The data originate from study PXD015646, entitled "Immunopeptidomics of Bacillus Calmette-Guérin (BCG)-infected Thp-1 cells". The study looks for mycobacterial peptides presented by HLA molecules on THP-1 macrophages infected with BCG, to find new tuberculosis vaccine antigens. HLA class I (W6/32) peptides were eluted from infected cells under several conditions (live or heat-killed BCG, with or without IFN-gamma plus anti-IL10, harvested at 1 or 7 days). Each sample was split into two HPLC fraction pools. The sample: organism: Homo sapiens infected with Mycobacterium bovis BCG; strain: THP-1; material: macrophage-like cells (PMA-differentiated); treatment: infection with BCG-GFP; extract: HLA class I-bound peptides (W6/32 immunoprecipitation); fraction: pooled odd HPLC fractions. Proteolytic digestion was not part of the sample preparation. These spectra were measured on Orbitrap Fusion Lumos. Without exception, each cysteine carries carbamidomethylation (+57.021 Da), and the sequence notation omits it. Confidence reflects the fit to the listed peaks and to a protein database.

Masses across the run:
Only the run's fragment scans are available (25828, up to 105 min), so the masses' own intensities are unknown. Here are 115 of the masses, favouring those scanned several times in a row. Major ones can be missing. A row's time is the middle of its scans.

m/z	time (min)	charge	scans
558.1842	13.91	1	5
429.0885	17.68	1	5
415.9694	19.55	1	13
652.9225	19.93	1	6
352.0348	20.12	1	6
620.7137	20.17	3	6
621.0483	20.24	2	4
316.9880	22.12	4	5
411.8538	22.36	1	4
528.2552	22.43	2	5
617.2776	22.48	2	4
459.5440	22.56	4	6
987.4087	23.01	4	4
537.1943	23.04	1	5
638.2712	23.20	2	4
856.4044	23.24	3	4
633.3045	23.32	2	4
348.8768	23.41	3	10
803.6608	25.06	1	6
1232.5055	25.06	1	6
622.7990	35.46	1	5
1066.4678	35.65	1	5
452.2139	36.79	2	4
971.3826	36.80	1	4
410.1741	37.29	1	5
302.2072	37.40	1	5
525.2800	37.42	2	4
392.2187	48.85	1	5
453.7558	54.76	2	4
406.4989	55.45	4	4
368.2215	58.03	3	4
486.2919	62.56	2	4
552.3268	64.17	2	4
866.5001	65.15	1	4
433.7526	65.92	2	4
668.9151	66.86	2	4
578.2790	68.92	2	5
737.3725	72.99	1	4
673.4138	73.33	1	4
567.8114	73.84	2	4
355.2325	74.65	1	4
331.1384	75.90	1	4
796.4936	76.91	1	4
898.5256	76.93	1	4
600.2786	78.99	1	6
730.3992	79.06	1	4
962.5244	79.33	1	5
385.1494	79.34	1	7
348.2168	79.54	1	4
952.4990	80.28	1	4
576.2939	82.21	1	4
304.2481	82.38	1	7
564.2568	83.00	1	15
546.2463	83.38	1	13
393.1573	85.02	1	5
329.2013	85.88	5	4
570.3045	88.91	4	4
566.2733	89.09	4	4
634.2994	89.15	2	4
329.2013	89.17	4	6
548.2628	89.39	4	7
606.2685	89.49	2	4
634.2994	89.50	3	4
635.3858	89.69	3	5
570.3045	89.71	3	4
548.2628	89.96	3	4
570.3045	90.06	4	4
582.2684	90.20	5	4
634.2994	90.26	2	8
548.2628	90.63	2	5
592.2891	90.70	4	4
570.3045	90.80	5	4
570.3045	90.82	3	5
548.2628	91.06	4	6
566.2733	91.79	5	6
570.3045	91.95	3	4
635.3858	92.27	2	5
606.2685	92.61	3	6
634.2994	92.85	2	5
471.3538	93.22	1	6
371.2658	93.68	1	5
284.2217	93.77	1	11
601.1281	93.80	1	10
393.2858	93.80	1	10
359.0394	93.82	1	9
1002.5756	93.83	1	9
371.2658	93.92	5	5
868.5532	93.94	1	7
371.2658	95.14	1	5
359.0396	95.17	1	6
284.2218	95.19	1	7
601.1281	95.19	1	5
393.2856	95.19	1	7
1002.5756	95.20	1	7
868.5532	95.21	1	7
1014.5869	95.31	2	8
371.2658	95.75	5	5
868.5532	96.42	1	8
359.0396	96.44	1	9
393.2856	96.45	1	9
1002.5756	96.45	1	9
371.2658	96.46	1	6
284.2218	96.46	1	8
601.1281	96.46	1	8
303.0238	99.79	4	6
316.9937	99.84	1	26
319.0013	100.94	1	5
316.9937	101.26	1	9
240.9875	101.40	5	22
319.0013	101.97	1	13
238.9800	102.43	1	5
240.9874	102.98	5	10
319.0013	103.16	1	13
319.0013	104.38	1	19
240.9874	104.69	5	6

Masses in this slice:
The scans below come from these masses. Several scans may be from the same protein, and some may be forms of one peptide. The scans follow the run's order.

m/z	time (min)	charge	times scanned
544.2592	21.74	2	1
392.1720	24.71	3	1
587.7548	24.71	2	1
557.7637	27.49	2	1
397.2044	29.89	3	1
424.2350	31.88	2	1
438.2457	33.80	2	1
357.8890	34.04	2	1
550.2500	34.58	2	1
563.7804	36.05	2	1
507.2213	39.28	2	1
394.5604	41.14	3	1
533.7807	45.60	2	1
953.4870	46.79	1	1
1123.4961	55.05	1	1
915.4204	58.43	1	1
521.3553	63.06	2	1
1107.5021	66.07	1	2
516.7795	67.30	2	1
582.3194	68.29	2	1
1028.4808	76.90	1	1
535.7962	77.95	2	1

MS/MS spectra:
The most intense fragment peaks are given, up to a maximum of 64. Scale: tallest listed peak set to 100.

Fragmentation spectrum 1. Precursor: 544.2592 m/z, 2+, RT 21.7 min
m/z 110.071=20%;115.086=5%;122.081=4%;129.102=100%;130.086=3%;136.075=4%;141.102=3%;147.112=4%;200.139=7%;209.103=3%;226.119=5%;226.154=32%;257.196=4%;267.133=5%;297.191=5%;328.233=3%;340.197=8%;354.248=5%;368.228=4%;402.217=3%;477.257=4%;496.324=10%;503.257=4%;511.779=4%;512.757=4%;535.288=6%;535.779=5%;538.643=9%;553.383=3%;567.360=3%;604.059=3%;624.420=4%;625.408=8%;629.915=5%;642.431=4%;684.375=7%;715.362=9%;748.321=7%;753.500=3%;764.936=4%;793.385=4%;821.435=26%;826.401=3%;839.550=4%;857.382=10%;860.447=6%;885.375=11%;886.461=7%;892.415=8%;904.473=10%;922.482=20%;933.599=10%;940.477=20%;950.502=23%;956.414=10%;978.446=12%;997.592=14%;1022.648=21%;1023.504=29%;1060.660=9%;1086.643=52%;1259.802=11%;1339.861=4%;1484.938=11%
Assignments: 340.20: y3 +HAL | 477.26: y4 +H | 715.36: y6 +TH | 940.48: y8 +PQ | 748.32: b6 | 885.38: b7 +H | 956.41: b8 +A | 826.40: y7-NH3 | 892.42: b8-CH4SO | 857.38: a7 | 110.07: imm. H
Top candidate: M[+15.9949]PQTHHHAL
Confidence: 0.99
Next best: n/a

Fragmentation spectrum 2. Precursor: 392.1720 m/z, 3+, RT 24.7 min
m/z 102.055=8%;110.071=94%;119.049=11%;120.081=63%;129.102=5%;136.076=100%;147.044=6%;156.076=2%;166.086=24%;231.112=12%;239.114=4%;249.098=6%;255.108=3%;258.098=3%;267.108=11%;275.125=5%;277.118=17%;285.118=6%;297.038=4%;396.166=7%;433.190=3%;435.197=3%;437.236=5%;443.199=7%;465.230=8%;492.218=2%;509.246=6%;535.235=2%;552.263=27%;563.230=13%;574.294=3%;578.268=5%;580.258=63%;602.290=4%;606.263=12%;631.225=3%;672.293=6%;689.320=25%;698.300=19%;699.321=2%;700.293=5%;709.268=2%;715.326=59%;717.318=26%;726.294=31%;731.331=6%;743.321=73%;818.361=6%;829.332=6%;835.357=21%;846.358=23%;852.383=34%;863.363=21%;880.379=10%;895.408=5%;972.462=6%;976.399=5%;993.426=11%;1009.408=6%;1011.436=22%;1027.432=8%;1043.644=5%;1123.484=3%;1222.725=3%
Assignments: 166.09: y1 +F | 1011.44: y8 | 435.20: b3 +YDR | 492.22: b4 +G | 606.26: b5 +N | 743.32: b6 +H | 880.38: b7 +H | 277.12: y2-H2O | 993.43: y8-H2O | 726.29: b6-NH3 | 578.27: a5 | 715.33: a6 | 852.38: a7 | 239.11: int HE-CO | 249.10: int HE-H2O | 267.11: int HE | 275.13: int HH | 443.20: int DRGN | 465.23: int RGNH | 102.06: imm. E | 110.07: imm. H | 120.08: imm. F | 136.08: imm. Y
Top candidate: YDRGNHHEF
Confidence: 0.99
Next best: n/a

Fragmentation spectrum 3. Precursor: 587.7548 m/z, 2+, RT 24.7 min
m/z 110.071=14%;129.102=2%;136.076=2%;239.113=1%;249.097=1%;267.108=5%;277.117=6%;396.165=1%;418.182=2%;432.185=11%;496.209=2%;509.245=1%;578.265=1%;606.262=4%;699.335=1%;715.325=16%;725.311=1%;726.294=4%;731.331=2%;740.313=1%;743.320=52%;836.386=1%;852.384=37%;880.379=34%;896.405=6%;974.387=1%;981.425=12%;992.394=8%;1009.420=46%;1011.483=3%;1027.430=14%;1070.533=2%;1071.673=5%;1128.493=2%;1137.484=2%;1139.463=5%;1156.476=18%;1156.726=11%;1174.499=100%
Same neutral mass as scan 2, in a different charge state and at about the same time. Recurring here: scan 2's b5, b6 and b7.
Assignments: 432.19: y3 +HEF | 740.31: y6 +GNH | 896.41: y7 +R | 606.26: b5 | 743.32: b6 +H | 880.38: b7 +H | 1009.42: b8 +E | 277.12: y2-H2O | 725.31: b6-H2O | 726.29: b6-NH3 | 992.39: b8-NH3 | 496.21: b8-H2O²⁺ | 578.27: a5 | 715.33: a6 | 852.38: a7 | 981.43: a8 | 1174.50: precursor | 239.11: int HE-CO | 249.10: int HE-H2O | 267.11: int HE | 110.07: imm. H | 136.08: imm. Y
Top candidate: YDRGNHHEF
Confidence: 0.99
Next best: n/a

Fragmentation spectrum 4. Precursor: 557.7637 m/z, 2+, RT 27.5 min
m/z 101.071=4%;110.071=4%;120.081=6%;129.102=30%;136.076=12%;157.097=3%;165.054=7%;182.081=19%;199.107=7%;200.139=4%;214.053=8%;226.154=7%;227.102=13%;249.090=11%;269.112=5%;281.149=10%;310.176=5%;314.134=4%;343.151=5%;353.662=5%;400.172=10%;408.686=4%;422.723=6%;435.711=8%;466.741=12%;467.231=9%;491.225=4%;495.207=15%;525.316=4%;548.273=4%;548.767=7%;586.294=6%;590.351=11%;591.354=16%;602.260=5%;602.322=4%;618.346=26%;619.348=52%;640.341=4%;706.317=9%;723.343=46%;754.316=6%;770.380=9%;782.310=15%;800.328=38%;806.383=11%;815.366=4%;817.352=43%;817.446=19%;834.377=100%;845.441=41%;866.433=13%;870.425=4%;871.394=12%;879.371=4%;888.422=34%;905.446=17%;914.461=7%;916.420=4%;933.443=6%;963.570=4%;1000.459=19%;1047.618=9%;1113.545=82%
Assignments: 182.08: y1 +Y | 281.15: y2 +V | 866.43: y7 | 249.09: b2 +TM[+15.9949] | 491.23: b4 +NK | 706.32: b6 +TN | 353.66: b6²⁺ | 834.38: b7 +Q | 933.44: b8 +V | 770.38: b7-CH4SO | 817.35: b7-NH3 | 408.69: b7-H2O²⁺ | 916.42: b8-NH3 | 806.38: a7 | 905.45: a8 | 101.07: imm. Q | 136.08: imm. Y
Top candidate: TM[+15.9949]NKTNQVY
Confidence: 0.99
Next best: n/a

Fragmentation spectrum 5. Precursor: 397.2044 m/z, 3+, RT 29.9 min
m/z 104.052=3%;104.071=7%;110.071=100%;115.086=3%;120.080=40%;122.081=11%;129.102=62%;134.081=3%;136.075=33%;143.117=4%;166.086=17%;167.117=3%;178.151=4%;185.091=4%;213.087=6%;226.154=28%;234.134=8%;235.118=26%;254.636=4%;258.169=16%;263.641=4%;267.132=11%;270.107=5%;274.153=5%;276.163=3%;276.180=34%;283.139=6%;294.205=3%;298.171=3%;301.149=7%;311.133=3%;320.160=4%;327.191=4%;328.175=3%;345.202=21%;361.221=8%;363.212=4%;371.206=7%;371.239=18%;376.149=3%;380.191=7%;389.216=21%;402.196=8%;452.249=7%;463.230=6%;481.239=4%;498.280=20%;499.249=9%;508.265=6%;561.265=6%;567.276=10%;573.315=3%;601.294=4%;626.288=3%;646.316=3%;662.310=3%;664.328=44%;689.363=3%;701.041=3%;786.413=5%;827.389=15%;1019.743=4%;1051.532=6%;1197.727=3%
Assignments: 166.09: y1 +F | 267.13: y2 +T | 452.25: y4 +GK | 567.28: y5 +D | 664.33: y6 +P | 827.39: y7 +Y | 235.12: b2 +HP | 363.21: b3 +K | 263.64: b4²⁺ +Y | 646.32: y6-H2O | 345.20: b3-H2O | 508.27: b4-H2O | 254.64: b4-H2O²⁺ | 185.09: int PD-CO | 213.09: int PD | 226.15: int PK | 270.11: int PDG | 301.15: int DGK | 376.15: int YPD | 389.22: int PKY | 402.20: int DGKT | 499.25: int PDGKT | 601.29: int PKYPD | 110.07: imm. H | 120.08: imm. F | 136.08: imm. Y
Top candidate: HPKYPDGKTF
Confidence: 0.99
Next best: n/a

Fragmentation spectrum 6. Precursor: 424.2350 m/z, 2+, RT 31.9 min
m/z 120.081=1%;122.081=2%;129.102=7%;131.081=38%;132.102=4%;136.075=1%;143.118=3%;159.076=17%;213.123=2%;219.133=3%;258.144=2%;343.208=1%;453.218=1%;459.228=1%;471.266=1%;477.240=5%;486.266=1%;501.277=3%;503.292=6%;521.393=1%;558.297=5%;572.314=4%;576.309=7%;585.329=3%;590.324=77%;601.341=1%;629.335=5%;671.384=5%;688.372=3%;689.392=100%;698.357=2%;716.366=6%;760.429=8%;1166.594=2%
Assignments: 132.10: y1 +L | 219.13: y2 +S | 503.29: y5 +RAG | 590.32: y6 +S | 689.39: y7 +V | 760.43: y8 +A | 159.08: b2 +SA | 258.14: b3 +V | 501.28: b5 +SR | 572.31: b6 +A | 629.34: b7 +G | 716.37: b8 +S | 486.27: y5-NH3 | 671.38: y7-H2O | 698.36: b8-H2O | 131.08: a2 | 601.34: a7 | 688.37: a8 | 343.21: int VSR
Top candidate: SAVSRAGSL
Confidence: 0.99
Next best: n/a

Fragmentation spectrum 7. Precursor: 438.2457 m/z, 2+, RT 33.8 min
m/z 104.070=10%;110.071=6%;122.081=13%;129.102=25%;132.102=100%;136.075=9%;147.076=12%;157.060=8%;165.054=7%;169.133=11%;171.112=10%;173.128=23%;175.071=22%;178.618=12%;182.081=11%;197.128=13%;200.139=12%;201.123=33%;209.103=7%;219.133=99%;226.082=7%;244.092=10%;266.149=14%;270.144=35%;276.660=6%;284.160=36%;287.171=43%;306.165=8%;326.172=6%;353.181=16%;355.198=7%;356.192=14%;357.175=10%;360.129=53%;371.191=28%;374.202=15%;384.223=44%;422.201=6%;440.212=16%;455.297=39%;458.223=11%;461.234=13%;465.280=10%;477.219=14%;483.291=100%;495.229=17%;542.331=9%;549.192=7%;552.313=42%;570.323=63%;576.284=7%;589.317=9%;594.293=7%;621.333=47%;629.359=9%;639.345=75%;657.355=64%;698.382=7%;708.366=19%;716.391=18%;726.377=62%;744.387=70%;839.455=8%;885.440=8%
Assignments: 132.10: y1 +L | 219.13: y2 +S | 306.17: y3 +S | 589.32: y6 +PVS | 200.14: b2 +KA | 287.17: b3 +S | 384.22: b4 +P | 483.29: b5 +V | 570.32: b6 +S | 657.36: b7 +S | 744.39: b8 +S | 201.12: y2-H2O | 270.14: b3-NH3 | 465.28: b5-H2O | 552.31: b6-H2O | 276.66: b6-H2O²⁺ | 639.35: b7-H2O | 726.38: b8-H2O | 455.30: a5 | 542.33: a6 | 629.36: a7 | 716.39: a8 | 147.08: int SS-CO | 157.06: int SS-H2O | 169.13: int PV-CO | 175.07: int SS | 197.13: int PV | 266.15: int SPV-H2O | 284.16: int SPV | 355.20: int ASPV | 371.19: int SPVS | 458.22: int PVSSS
Top candidate: KASPVSSSL
Confidence: 0.99
Next best: n/a

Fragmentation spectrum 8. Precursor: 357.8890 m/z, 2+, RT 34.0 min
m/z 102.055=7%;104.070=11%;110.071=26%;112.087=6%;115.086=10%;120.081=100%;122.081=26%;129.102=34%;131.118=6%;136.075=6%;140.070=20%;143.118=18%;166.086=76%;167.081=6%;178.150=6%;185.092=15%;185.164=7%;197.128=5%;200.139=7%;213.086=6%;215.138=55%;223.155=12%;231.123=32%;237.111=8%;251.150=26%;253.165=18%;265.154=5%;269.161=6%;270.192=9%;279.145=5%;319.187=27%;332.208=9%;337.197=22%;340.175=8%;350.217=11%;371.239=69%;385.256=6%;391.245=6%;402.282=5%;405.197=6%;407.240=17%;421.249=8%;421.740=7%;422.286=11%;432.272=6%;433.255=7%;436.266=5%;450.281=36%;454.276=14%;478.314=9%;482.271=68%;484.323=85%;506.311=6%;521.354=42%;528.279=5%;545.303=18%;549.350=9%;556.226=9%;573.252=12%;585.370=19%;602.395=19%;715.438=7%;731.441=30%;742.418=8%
Assignments: -
Top candidate: unknown

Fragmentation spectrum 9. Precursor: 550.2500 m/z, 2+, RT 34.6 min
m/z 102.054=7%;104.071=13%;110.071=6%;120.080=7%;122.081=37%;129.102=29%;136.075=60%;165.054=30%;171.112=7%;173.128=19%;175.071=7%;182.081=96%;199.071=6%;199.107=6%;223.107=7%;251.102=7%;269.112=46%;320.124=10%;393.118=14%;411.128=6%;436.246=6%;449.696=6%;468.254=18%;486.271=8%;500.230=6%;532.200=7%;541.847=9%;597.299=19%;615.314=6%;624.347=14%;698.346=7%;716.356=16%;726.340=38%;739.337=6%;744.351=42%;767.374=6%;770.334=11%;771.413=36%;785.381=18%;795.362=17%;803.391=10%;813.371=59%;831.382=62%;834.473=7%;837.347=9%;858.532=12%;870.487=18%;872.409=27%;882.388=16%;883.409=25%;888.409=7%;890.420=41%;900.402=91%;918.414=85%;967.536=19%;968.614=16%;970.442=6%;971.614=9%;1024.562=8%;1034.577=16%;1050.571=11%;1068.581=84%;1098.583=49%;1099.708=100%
Assignments: 182.08: y1 +Y | 269.11: y2 +S | 770.33: y6 | 883.41: y7 +I | 970.44: y8 +S | 486.27: b4 | 615.31: b5 +E | 744.35: b6 +E | 831.38: b7 +S | 918.41: b8 +S | 251.10: y2-H2O | 199.07: b2-H2O | 468.25: b4-H2O | 597.30: b5-H2O | 726.34: b6-H2O | 813.37: b7-H2O | 900.40: b8-H2O | 102.05: a1 | 716.36: a6 | 803.39: a7 | 890.42: a8 | 175.07: int SS | 136.08: imm. Y
Top candidate: ESIREESSY
Confidence: 0.99
Next best: n/a

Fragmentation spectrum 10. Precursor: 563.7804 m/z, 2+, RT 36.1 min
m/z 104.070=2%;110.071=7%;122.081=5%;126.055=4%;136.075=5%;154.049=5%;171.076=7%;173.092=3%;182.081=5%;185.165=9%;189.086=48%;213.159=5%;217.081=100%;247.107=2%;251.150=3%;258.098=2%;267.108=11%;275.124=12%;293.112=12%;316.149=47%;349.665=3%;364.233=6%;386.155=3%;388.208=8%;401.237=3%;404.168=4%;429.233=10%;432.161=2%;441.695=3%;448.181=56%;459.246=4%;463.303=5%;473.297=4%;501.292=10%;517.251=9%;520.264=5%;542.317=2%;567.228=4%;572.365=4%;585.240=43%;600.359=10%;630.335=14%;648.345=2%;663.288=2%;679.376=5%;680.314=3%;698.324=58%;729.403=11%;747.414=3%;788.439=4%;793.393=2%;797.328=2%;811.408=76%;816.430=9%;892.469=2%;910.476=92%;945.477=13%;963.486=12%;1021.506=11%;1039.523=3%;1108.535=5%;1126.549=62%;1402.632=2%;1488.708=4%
Assignments: 182.08: y1 +Y | 448.18: y3 +HE | 585.24: y4 +H | 698.32: y5 +L | 349.67: y5²⁺ | 811.41: y6 +I | 910.48: y7 +V | 1039.52: y8 +E | 520.26: y8²⁺ | 217.08: b2 +SE | 316.15: b3 +V | 429.23: b4 +I | 542.32: b5 +L | 679.38: b6 +H | 816.43: b7 +H | 945.48: b8 +E | 293.11: y2-H2O | 567.23: y4-H2O | 680.31: y5-H2O | 793.39: y6-H2O | 892.47: y7-H2O | 1021.51: y8-H2O | 189.09: a2 | 401.24: a4 | 788.44: a7 | 1126.55: precursor | 185.17: int VI-CO | 213.16: int VI | 251.15: int LH | 267.11: int HE | 275.12: int HH | 364.23: int ILH | 386.16: int HHE-H2O | 388.21: int LHH | 404.17: int HHE | 463.30: int VILH | 501.29: int ILHH | 517.25: int LHHE | 110.07: imm. H | 136.08: imm. Y
Top candidate: SEVILHHEY
Confidence: 0.99
Next best: n/a

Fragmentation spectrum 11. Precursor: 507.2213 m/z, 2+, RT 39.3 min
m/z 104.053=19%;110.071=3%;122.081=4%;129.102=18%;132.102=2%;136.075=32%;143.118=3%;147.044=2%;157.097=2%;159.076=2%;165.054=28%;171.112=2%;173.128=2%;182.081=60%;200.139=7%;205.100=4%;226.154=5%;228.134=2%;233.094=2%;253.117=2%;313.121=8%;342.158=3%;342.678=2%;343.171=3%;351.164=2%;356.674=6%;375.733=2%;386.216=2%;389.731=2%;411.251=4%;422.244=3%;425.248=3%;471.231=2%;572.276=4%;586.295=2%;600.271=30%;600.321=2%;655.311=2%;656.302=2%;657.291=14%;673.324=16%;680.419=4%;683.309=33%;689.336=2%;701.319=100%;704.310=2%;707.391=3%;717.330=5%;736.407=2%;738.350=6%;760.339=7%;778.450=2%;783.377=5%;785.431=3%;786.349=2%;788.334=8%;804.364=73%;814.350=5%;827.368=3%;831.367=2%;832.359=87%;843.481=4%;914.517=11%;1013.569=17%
Assignments: 182.08: y1 +Y | 313.12: y2 +M | 827.37: y7 | 343.17: b3 +DAR | 471.23: b5 +AG | 600.27: b6 +E | 701.32: b7 +T | 351.16: b7²⁺ | 832.36: b8 +M | 683.31: b7-H2O | 342.16: b7-H2O²⁺ | 814.35: b8-H2O | 159.08: a2 | 572.28: a6 | 673.32: a7 | 804.36: a8 | 205.10: int TM-CO | 233.09: int TM | 104.05: imm. M | 136.08: imm. Y
Top candidate: DARAGETMY
Confidence: 0.99
Next best: n/a

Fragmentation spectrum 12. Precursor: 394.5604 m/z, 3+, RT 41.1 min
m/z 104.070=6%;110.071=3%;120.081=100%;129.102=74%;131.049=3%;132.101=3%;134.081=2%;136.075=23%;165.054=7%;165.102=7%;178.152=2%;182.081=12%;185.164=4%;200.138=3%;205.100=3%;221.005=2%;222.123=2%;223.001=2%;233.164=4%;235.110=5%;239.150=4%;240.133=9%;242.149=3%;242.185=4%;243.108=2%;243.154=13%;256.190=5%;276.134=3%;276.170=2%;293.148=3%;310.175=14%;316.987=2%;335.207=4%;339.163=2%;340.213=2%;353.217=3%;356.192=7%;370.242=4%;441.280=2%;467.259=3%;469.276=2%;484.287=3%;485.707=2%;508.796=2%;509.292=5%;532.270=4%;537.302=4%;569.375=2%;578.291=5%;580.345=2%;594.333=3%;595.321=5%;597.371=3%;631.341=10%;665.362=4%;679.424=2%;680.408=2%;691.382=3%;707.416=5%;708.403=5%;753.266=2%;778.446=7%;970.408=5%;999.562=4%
Assignments: 182.08: y1 +Y | 310.18: y2 +K | 537.30: y4 +NI | 665.36: y5 +Q | 778.45: y6 +L | 276.13: b2 +FQ | 293.15: y2-NH3 | 509.29: y8-NH3²⁺ | 356.19: int LQN | 370.24: int QKL | 469.28: int LQNI | 484.29: int KLQN | 120.08: imm. F | 136.08: imm. Y
Top candidate: FQKLQNIKY
Confidence: 0.99
Next best: n/a

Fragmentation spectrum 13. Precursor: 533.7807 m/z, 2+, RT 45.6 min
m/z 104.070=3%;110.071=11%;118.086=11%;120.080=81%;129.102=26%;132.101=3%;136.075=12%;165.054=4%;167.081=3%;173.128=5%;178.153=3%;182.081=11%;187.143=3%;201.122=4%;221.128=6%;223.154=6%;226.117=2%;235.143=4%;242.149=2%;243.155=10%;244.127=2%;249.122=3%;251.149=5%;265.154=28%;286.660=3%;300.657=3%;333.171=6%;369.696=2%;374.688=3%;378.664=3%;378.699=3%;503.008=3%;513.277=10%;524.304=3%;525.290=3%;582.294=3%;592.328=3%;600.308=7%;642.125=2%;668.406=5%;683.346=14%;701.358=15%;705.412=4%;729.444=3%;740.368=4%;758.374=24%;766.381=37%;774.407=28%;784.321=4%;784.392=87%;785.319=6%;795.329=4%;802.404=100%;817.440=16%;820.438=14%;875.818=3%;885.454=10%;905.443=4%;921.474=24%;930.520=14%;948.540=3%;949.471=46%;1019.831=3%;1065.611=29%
Assignments: 118.09: y1 +V | 265.15: y2 +F | 513.28: b4 | 600.31: b5 +S | 300.66: b5²⁺ | 701.36: b6 +T | 802.40: b7 +T | 949.47: b8 +F | 582.29: b5-H2O | 683.35: b6-H2O | 784.39: b7-H2O | 774.41: a7 | 921.47: a8 | 221.13: int TF-CO | 249.12: int TF | 120.08: imm. F
Top candidate: RLNESTTFV
Confidence: 0.99
Next best: n/a

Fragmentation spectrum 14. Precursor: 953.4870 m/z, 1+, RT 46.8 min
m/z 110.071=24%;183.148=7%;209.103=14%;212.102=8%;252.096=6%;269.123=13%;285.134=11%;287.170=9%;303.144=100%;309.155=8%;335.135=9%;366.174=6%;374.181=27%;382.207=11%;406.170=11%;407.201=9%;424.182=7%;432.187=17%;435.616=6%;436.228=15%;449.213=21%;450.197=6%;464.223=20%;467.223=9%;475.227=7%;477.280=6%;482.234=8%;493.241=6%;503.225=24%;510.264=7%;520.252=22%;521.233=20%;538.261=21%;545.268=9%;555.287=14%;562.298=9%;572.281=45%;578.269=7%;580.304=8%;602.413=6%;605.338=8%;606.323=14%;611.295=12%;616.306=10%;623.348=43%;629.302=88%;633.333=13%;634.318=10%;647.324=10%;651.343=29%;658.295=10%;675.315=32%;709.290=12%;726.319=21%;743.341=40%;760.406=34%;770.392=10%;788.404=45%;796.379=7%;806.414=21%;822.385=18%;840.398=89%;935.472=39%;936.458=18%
Assignments: 303.14: y2 +HF | 374.18: y3 +A | 475.23: y4 +T | 572.28: y5 +P | 629.30: y6 +G | 743.34: y7 +N | 840.40: y8 +P | 382.21: b4 | 580.30: b6 +PT | 651.34: b7 +A | 788.40: b8 +H | 285.13: y2-H2O | 611.30: y6-H2O | 726.32: y7-NH3 | 822.39: y8-H2O | 562.30: b6-H2O | 633.33: b7-H2O | 634.32: b7-NH3 | 770.39: b8-H2O | 183.15: a2 | 623.35: a7 | 760.41: a8 | 935.47: precursor-H2O | 936.46: precursor-NH3 | 209.10: int AH | 212.10: int PN | 269.12: int PNG | 366.17: int PNGP | 407.20: int PTAH | 467.22: int PNGPT | 538.26: int PNGPTA | 110.07: imm. H
Top candidate: LPNGPTAHF
Confidence: 0.99
Next best: n/a

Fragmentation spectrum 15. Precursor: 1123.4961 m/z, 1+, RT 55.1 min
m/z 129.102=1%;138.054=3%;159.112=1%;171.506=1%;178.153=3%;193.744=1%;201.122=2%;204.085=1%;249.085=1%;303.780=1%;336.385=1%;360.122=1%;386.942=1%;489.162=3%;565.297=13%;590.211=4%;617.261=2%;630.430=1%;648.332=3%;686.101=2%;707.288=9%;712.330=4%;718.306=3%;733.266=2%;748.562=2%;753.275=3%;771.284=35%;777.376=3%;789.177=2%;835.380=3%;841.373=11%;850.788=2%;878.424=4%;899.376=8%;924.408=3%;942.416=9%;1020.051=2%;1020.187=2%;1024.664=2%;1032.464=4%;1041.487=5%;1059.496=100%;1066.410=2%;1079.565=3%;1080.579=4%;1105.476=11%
Assignments: 771.28: y6 | 899.38: y7 +K | 565.30: b5 | 712.33: b6 +M[+15.9949] | 841.37: b7 +E | 942.42: b8 +T | 707.29: y6-CH4SO | 753.28: y6-H2O | 835.38: y7-CH4SO | 648.33: b6-CH4SO | 777.38: b7-CH4SO | 878.42: b8-CH4SO | 924.41: b8-H2O | 1059.50: precursor-CH4SO | 1105.48: precursor-H2O | 360.12: int PDM[+15.9949] | 489.16: int PDM[+15.9949]E | 590.21: int PDM[+15.9949]ET
Top candidate: [-17.0265]-QIKPDM[+15.9949]ETY
Confidence: 0.99
Next best: n/a

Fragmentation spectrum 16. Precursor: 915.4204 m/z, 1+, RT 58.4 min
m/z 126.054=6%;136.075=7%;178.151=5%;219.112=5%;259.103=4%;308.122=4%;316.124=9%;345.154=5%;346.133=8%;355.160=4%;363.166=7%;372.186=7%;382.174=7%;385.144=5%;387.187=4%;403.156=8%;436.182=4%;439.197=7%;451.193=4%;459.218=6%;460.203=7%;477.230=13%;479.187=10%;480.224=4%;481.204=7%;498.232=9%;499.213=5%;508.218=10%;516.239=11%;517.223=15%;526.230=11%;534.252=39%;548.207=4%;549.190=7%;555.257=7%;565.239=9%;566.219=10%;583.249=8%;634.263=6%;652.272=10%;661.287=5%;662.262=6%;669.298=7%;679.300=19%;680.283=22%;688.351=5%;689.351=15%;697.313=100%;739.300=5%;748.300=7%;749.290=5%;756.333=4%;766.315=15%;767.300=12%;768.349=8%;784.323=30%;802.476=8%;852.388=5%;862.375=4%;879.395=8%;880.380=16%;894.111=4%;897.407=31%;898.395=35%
Assignments: 477.23: y5 | 534.25: y6 +G | 697.31: y7 +Y | 768.35: y8 +A | 219.11: b2 +FA | 382.17: b3 +Y | 439.20: b4 +G | 526.23: b5 +S | 583.25: b6 +G | 784.32: b8 +NS | 372.19: y4-H2O | 459.22: y5-H2O | 460.20: y5-NH3 | 516.24: y6-H2O | 517.22: y6-NH3 | 679.30: y7-H2O | 680.28: y7-NH3 | 508.22: b5-H2O | 565.24: b6-H2O | 766.32: b8-H2O | 767.30: b8-NH3 | 498.23: a5 | 555.26: a6 | 756.33: a8 | 897.41: precursor-H2O | 898.40: precursor-NH3 | 259.10: int SGN | 308.12: int YGS | 316.12: int GSGN | 346.13: int SGNS | 136.08: imm. Y
Top candidate: FAYGSGNSL
Confidence: 0.99
Next best: n/a

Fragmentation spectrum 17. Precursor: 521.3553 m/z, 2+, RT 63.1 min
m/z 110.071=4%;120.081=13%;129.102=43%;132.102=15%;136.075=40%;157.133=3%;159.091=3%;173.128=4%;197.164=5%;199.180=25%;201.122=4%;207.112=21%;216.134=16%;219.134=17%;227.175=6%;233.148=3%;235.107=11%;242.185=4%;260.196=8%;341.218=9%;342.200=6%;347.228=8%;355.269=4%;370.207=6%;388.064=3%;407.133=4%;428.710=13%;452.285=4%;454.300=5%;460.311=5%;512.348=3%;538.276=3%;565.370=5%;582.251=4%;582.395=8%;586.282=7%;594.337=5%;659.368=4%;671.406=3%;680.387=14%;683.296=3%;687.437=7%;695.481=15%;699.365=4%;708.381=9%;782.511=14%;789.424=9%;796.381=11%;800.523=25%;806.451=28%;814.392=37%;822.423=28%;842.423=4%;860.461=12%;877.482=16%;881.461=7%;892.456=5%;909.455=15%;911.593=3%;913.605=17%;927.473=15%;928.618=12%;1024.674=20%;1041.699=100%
Assignments: 132.10: y1 +L | 260.20: y2 +K | 347.23: y3 +S | 460.31: y4 +I | 687.44: y6 +NL | 800.52: y7 +L | 913.61: y8 +L | 242.19: b2 +KL | 355.27: b3 +L | 582.40: b5 +NL | 695.48: b6 +I | 782.51: b7 +S | 452.29: b4-NH3 | 565.37: b5-NH3 | 512.35: precursor-H2O²⁺ | 1041.70: precursor
Top candidate: KLLNLISKL
Confidence: 0.99
Next best: n/a
Probable second peptide in the scan: ILDISEHTL [z=2] - 227.18: b2 | 233.15: y2 | 342.20: b3 | 370.21: y3 | 586.28: y5 | 699.37: y6 | 814.39: y7 | 927.47: y8

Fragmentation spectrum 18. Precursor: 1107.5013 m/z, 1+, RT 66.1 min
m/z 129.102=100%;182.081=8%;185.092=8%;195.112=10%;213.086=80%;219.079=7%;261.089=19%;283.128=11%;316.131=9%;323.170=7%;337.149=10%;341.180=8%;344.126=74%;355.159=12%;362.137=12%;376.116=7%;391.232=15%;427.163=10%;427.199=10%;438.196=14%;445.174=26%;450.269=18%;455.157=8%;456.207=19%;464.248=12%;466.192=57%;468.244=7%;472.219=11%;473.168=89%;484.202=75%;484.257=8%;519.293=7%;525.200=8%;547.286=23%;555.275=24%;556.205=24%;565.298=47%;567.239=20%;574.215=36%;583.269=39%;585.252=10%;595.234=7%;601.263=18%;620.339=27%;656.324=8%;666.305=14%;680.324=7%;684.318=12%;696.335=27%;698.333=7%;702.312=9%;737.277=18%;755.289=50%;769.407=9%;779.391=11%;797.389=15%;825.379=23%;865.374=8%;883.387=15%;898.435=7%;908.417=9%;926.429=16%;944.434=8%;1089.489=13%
Compared with scan 15, this peptide measures about 15.99 Da lighter. Recurring here: scan 15's b5. Moved by the same mass: that scan's b6 to 696.34, b7 to 825.38, b8 to 926.43, y6 to 755.29, y7 to 883.39.
Assignments: 182.08: y1 +Y | 283.13: y2 +T | 755.29: y6 | 883.39: y7 +K | 450.27: b4 | 565.30: b5 +D | 696.34: b6 +M | 825.38: b7 +E | 926.43: b8 +T | 525.20: y4-H2O | 737.28: y6-H2O | 865.37: y7-H2O | 547.29: b5-H2O | 908.42: b8-H2O | 797.39: a7 | 898.44: a8 | 1089.49: precursor-H2O | 341.18: int KPD | 344.13: int PDM | 362.14: int MET | 376.12: int DME | 472.22: int KPDM | 473.17: int PDME | 574.22: int PDMET
Top candidate: [-17.0265]-QIKPDMETY
Confidence: 0.99
Next best: n/a

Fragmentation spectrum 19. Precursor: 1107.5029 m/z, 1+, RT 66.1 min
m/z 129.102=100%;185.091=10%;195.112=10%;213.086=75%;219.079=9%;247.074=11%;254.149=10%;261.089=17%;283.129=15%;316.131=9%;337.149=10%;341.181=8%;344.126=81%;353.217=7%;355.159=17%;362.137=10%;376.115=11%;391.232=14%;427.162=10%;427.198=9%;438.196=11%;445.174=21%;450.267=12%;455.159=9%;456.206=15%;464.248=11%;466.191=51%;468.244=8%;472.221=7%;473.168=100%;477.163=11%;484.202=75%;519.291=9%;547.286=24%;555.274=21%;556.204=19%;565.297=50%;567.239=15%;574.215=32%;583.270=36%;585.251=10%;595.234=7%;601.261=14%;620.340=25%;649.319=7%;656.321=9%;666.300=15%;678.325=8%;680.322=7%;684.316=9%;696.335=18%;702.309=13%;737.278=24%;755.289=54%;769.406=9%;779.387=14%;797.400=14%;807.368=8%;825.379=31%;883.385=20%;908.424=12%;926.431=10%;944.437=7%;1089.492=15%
The same precursor as scan 18 and at about the same time. Shared peaks include scan 18's b4, b5, b6, b7, b8, y2, y6 and y7.
Assignments: 283.13: y2 +TY | 755.29: y6 | 883.39: y7 +K | 353.22: b3 +[-17.0265]-QIK | 450.27: b4 +P | 565.30: b5 +D | 696.34: b6 +M | 825.38: b7 +E | 926.43: b8 +T | 737.28: y6-H2O | 547.29: b5-H2O | 678.33: b6-H2O | 807.37: b7-H2O | 908.42: b8-H2O | 1089.49: precursor-H2O | 341.18: int KPD | 344.13: int PDM | 362.14: int MET | 376.12: int DME | 472.22: int KPDM | 473.17: int PDME | 477.16: int DMET | 574.22: int PDMET
Top candidate: [-17.0265]-QIKPDMETY
Confidence: 0.99
Next best: n/a

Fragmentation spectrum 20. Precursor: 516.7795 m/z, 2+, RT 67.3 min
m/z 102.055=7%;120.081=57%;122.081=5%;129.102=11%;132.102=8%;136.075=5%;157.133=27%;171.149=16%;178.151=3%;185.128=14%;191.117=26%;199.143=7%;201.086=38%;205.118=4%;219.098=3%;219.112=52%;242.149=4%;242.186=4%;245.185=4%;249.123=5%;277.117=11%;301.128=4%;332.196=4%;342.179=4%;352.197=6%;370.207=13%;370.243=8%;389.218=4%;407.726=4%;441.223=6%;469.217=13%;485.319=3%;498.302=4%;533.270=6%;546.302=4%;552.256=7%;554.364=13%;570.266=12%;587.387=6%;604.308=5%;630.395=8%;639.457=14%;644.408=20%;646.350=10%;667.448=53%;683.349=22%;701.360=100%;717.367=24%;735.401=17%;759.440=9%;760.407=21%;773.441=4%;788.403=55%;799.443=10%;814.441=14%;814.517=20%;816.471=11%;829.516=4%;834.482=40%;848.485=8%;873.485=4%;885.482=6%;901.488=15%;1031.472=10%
Assignments: 132.10: y1 +L | 370.21: y3 +HT | 533.27: y4 +Y | 604.31: y5 +A | 701.36: y6 +P | 814.44: y7 +L | 407.73: y7²⁺ | 885.48: y8 +A | 219.11: b2 +FA | 332.20: b3 +L | 352.20: y3-H2O | 683.35: y6-H2O | 342.18: y6-H2O²⁺ | 191.12: a2 | 469.22: int PAYH | 570.27: int PAYHT | 120.08: imm. F | 136.08: imm. Y
Top candidate: FALPAYHTL
Confidence: 0.99
Next best: n/a
Probable second peptide in the scan: ALIKQLFEA [z=2] - 185.13: b2 | 219.10: y2 | 554.36: b5 | 667.45: b6 | 735.40: y6 | 814.52: b7 | 848.49: y7

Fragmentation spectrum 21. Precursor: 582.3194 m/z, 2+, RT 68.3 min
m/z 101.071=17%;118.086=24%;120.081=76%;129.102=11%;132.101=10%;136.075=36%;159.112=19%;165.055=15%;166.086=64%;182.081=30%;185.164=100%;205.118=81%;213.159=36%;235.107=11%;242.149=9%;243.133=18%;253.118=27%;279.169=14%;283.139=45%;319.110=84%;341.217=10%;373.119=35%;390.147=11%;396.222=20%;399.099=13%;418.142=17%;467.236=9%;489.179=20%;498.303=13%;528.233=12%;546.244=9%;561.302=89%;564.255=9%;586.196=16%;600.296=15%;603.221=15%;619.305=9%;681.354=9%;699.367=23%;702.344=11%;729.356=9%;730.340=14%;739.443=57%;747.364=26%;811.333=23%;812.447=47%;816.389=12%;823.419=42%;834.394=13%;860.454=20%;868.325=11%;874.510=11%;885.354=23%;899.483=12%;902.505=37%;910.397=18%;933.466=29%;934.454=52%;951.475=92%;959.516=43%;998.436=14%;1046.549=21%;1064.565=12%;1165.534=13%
Assignments: 118.09: y1 +V | 205.12: y2 +S | 823.42: y7 | 951.48: y8 +Q | 1064.57: y9 +L | 213.16: b2 +VL | 341.22: b3 +Q | 699.37: b6 +DKD | 812.45: b7 +L | 959.52: b8 +F | 1046.55: b9 +S | 933.47: y8-H2O | 934.45: y8-NH3 | 467.24: y8-H2O²⁺ | 681.35: b6-H2O | 185.16: a2 | 235.11: int FS | 242.15: int LQ | 101.07: imm. Q | 120.08: imm. F
Top candidate: VLQDKDLFSV
Confidence: 0.99
Next best: n/a

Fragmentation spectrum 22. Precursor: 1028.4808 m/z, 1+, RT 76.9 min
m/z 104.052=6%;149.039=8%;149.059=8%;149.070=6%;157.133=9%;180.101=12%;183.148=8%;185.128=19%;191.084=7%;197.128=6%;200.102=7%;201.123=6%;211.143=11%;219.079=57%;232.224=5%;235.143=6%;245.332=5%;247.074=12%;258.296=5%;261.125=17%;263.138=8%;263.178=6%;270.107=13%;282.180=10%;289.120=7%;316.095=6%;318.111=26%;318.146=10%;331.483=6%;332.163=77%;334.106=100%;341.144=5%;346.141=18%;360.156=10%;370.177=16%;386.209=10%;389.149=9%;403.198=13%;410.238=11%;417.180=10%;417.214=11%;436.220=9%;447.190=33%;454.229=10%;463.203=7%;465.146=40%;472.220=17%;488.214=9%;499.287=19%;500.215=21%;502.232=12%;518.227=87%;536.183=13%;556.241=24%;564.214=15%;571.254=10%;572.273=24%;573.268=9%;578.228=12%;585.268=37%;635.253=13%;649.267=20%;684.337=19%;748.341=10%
Assignments: 185.13: b2 +AL | 332.16: b3 +M[+15.9949] | 403.20: b4 +A | 518.23: b5 +D | 649.27: b6 +M | 748.34: b7 +V | 263.14: y2-H2O | 454.23: b5-CH4SO | 500.22: b5-H2O | 585.27: b6-CH4SO | 684.34: b7-CH4SO | 157.13: a2 | 318.11: int ADM | 334.11: int M[+15.9949]AD | 346.14: int DMV | 417.18: int ADMV | 447.19: int LM[+15.9949]AD | 465.15: int M[+15.9949]ADM | 104.05: imm. M
Top candidate: ALM[+15.9949]ADMVYV
Confidence: 0.99
Next best: n/a

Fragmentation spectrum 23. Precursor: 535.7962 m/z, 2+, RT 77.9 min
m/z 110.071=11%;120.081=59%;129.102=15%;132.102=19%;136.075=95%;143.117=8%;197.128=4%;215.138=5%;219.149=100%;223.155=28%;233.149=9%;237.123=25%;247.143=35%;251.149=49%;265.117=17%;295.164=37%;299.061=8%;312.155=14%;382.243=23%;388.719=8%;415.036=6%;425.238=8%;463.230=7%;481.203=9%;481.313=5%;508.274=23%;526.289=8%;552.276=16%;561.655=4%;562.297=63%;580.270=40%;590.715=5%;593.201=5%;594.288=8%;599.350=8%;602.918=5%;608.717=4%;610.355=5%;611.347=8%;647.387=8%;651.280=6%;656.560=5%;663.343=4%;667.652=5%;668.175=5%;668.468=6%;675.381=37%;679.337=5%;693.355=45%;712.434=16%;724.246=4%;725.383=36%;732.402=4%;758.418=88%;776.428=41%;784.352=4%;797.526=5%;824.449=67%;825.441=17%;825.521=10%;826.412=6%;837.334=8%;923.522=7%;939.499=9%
Assignments: 132.10: y1 +I | 382.24: y3 +HL | 481.31: y4 +V | 610.36: y5 +E | 725.38: y6 +D | 824.45: y7 +V | 923.52: y8 +V | 247.14: b2 +FV | 826.41: b7 | 939.50: b8 +L | 219.15: a2 | 481.20: int DEVH | 110.07: imm. H | 120.08: imm. F
Top candidate: FVVDEVHLI
Confidence: 0.99
Next best: n/a

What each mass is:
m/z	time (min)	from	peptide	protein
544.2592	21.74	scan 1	M[+15.9949]PQTHHHAL	HEATR1
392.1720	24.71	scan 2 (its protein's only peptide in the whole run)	YDRGNHHEF	VPS26B (rests on one peptide)
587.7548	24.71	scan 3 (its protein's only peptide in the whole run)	YDRGNHHEF	VPS26B (rests on one peptide)
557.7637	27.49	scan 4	TM[+15.9949]NKTNQVY	ERCC6L2
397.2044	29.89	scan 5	HPKYPDGKTF	TMEM209
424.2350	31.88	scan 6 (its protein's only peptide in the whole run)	SAVSRAGSL	SUN2 (rests on one peptide)
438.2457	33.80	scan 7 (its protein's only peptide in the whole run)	KASPVSSSL	ZNF778 (rests on one peptide)
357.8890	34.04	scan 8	unlabelled	-
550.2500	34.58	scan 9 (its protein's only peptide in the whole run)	ESIREESSY	LRRC8A (rests on one peptide)
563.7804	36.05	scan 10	SEVILHHEY	SNRNP200
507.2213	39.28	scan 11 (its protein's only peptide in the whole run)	DARAGETMY	ECT2 (rests on one peptide)
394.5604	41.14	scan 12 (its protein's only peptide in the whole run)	FQKLQNIKY	GEMIN5 (rests on one peptide)
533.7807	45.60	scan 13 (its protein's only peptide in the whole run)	RLNESTTFV	DNTTIP1 (rests on one peptide)
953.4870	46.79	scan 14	LPNGPTAHF	RPF1
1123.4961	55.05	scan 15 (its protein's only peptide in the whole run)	[-17.0265]-QIKPDM[+15.9949]ETY	SYF2 (rests on one peptide)
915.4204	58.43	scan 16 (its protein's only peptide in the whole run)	FAYGSGNSL	AHDC1 (rests on one peptide)
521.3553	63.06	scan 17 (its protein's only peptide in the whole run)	KLLNLISKL	PMAIP1 (rests on one peptide)
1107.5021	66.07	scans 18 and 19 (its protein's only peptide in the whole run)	[-17.0265]-QIKPDMETY	SYF2 (rests on one peptide)
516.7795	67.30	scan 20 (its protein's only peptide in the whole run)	FALPAYHTL	CCDC142 (rests on one peptide)
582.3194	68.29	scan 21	VLQDKDLFSV	UBL7
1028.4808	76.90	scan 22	ALM[+15.9949]ADMVYV	SNRNP200
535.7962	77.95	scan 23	FVVDEVHLI	SNRNP200

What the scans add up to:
- Scans 10, 22 and 23: 3 peptides of U5 small nuclear ribonucleoprotein 200 kDa helicase (SNRNP200, O75643, Homo sapiens). These scans cover residues 1076-1084, 1230-1238 and 1451-1459 of its 2136 residues.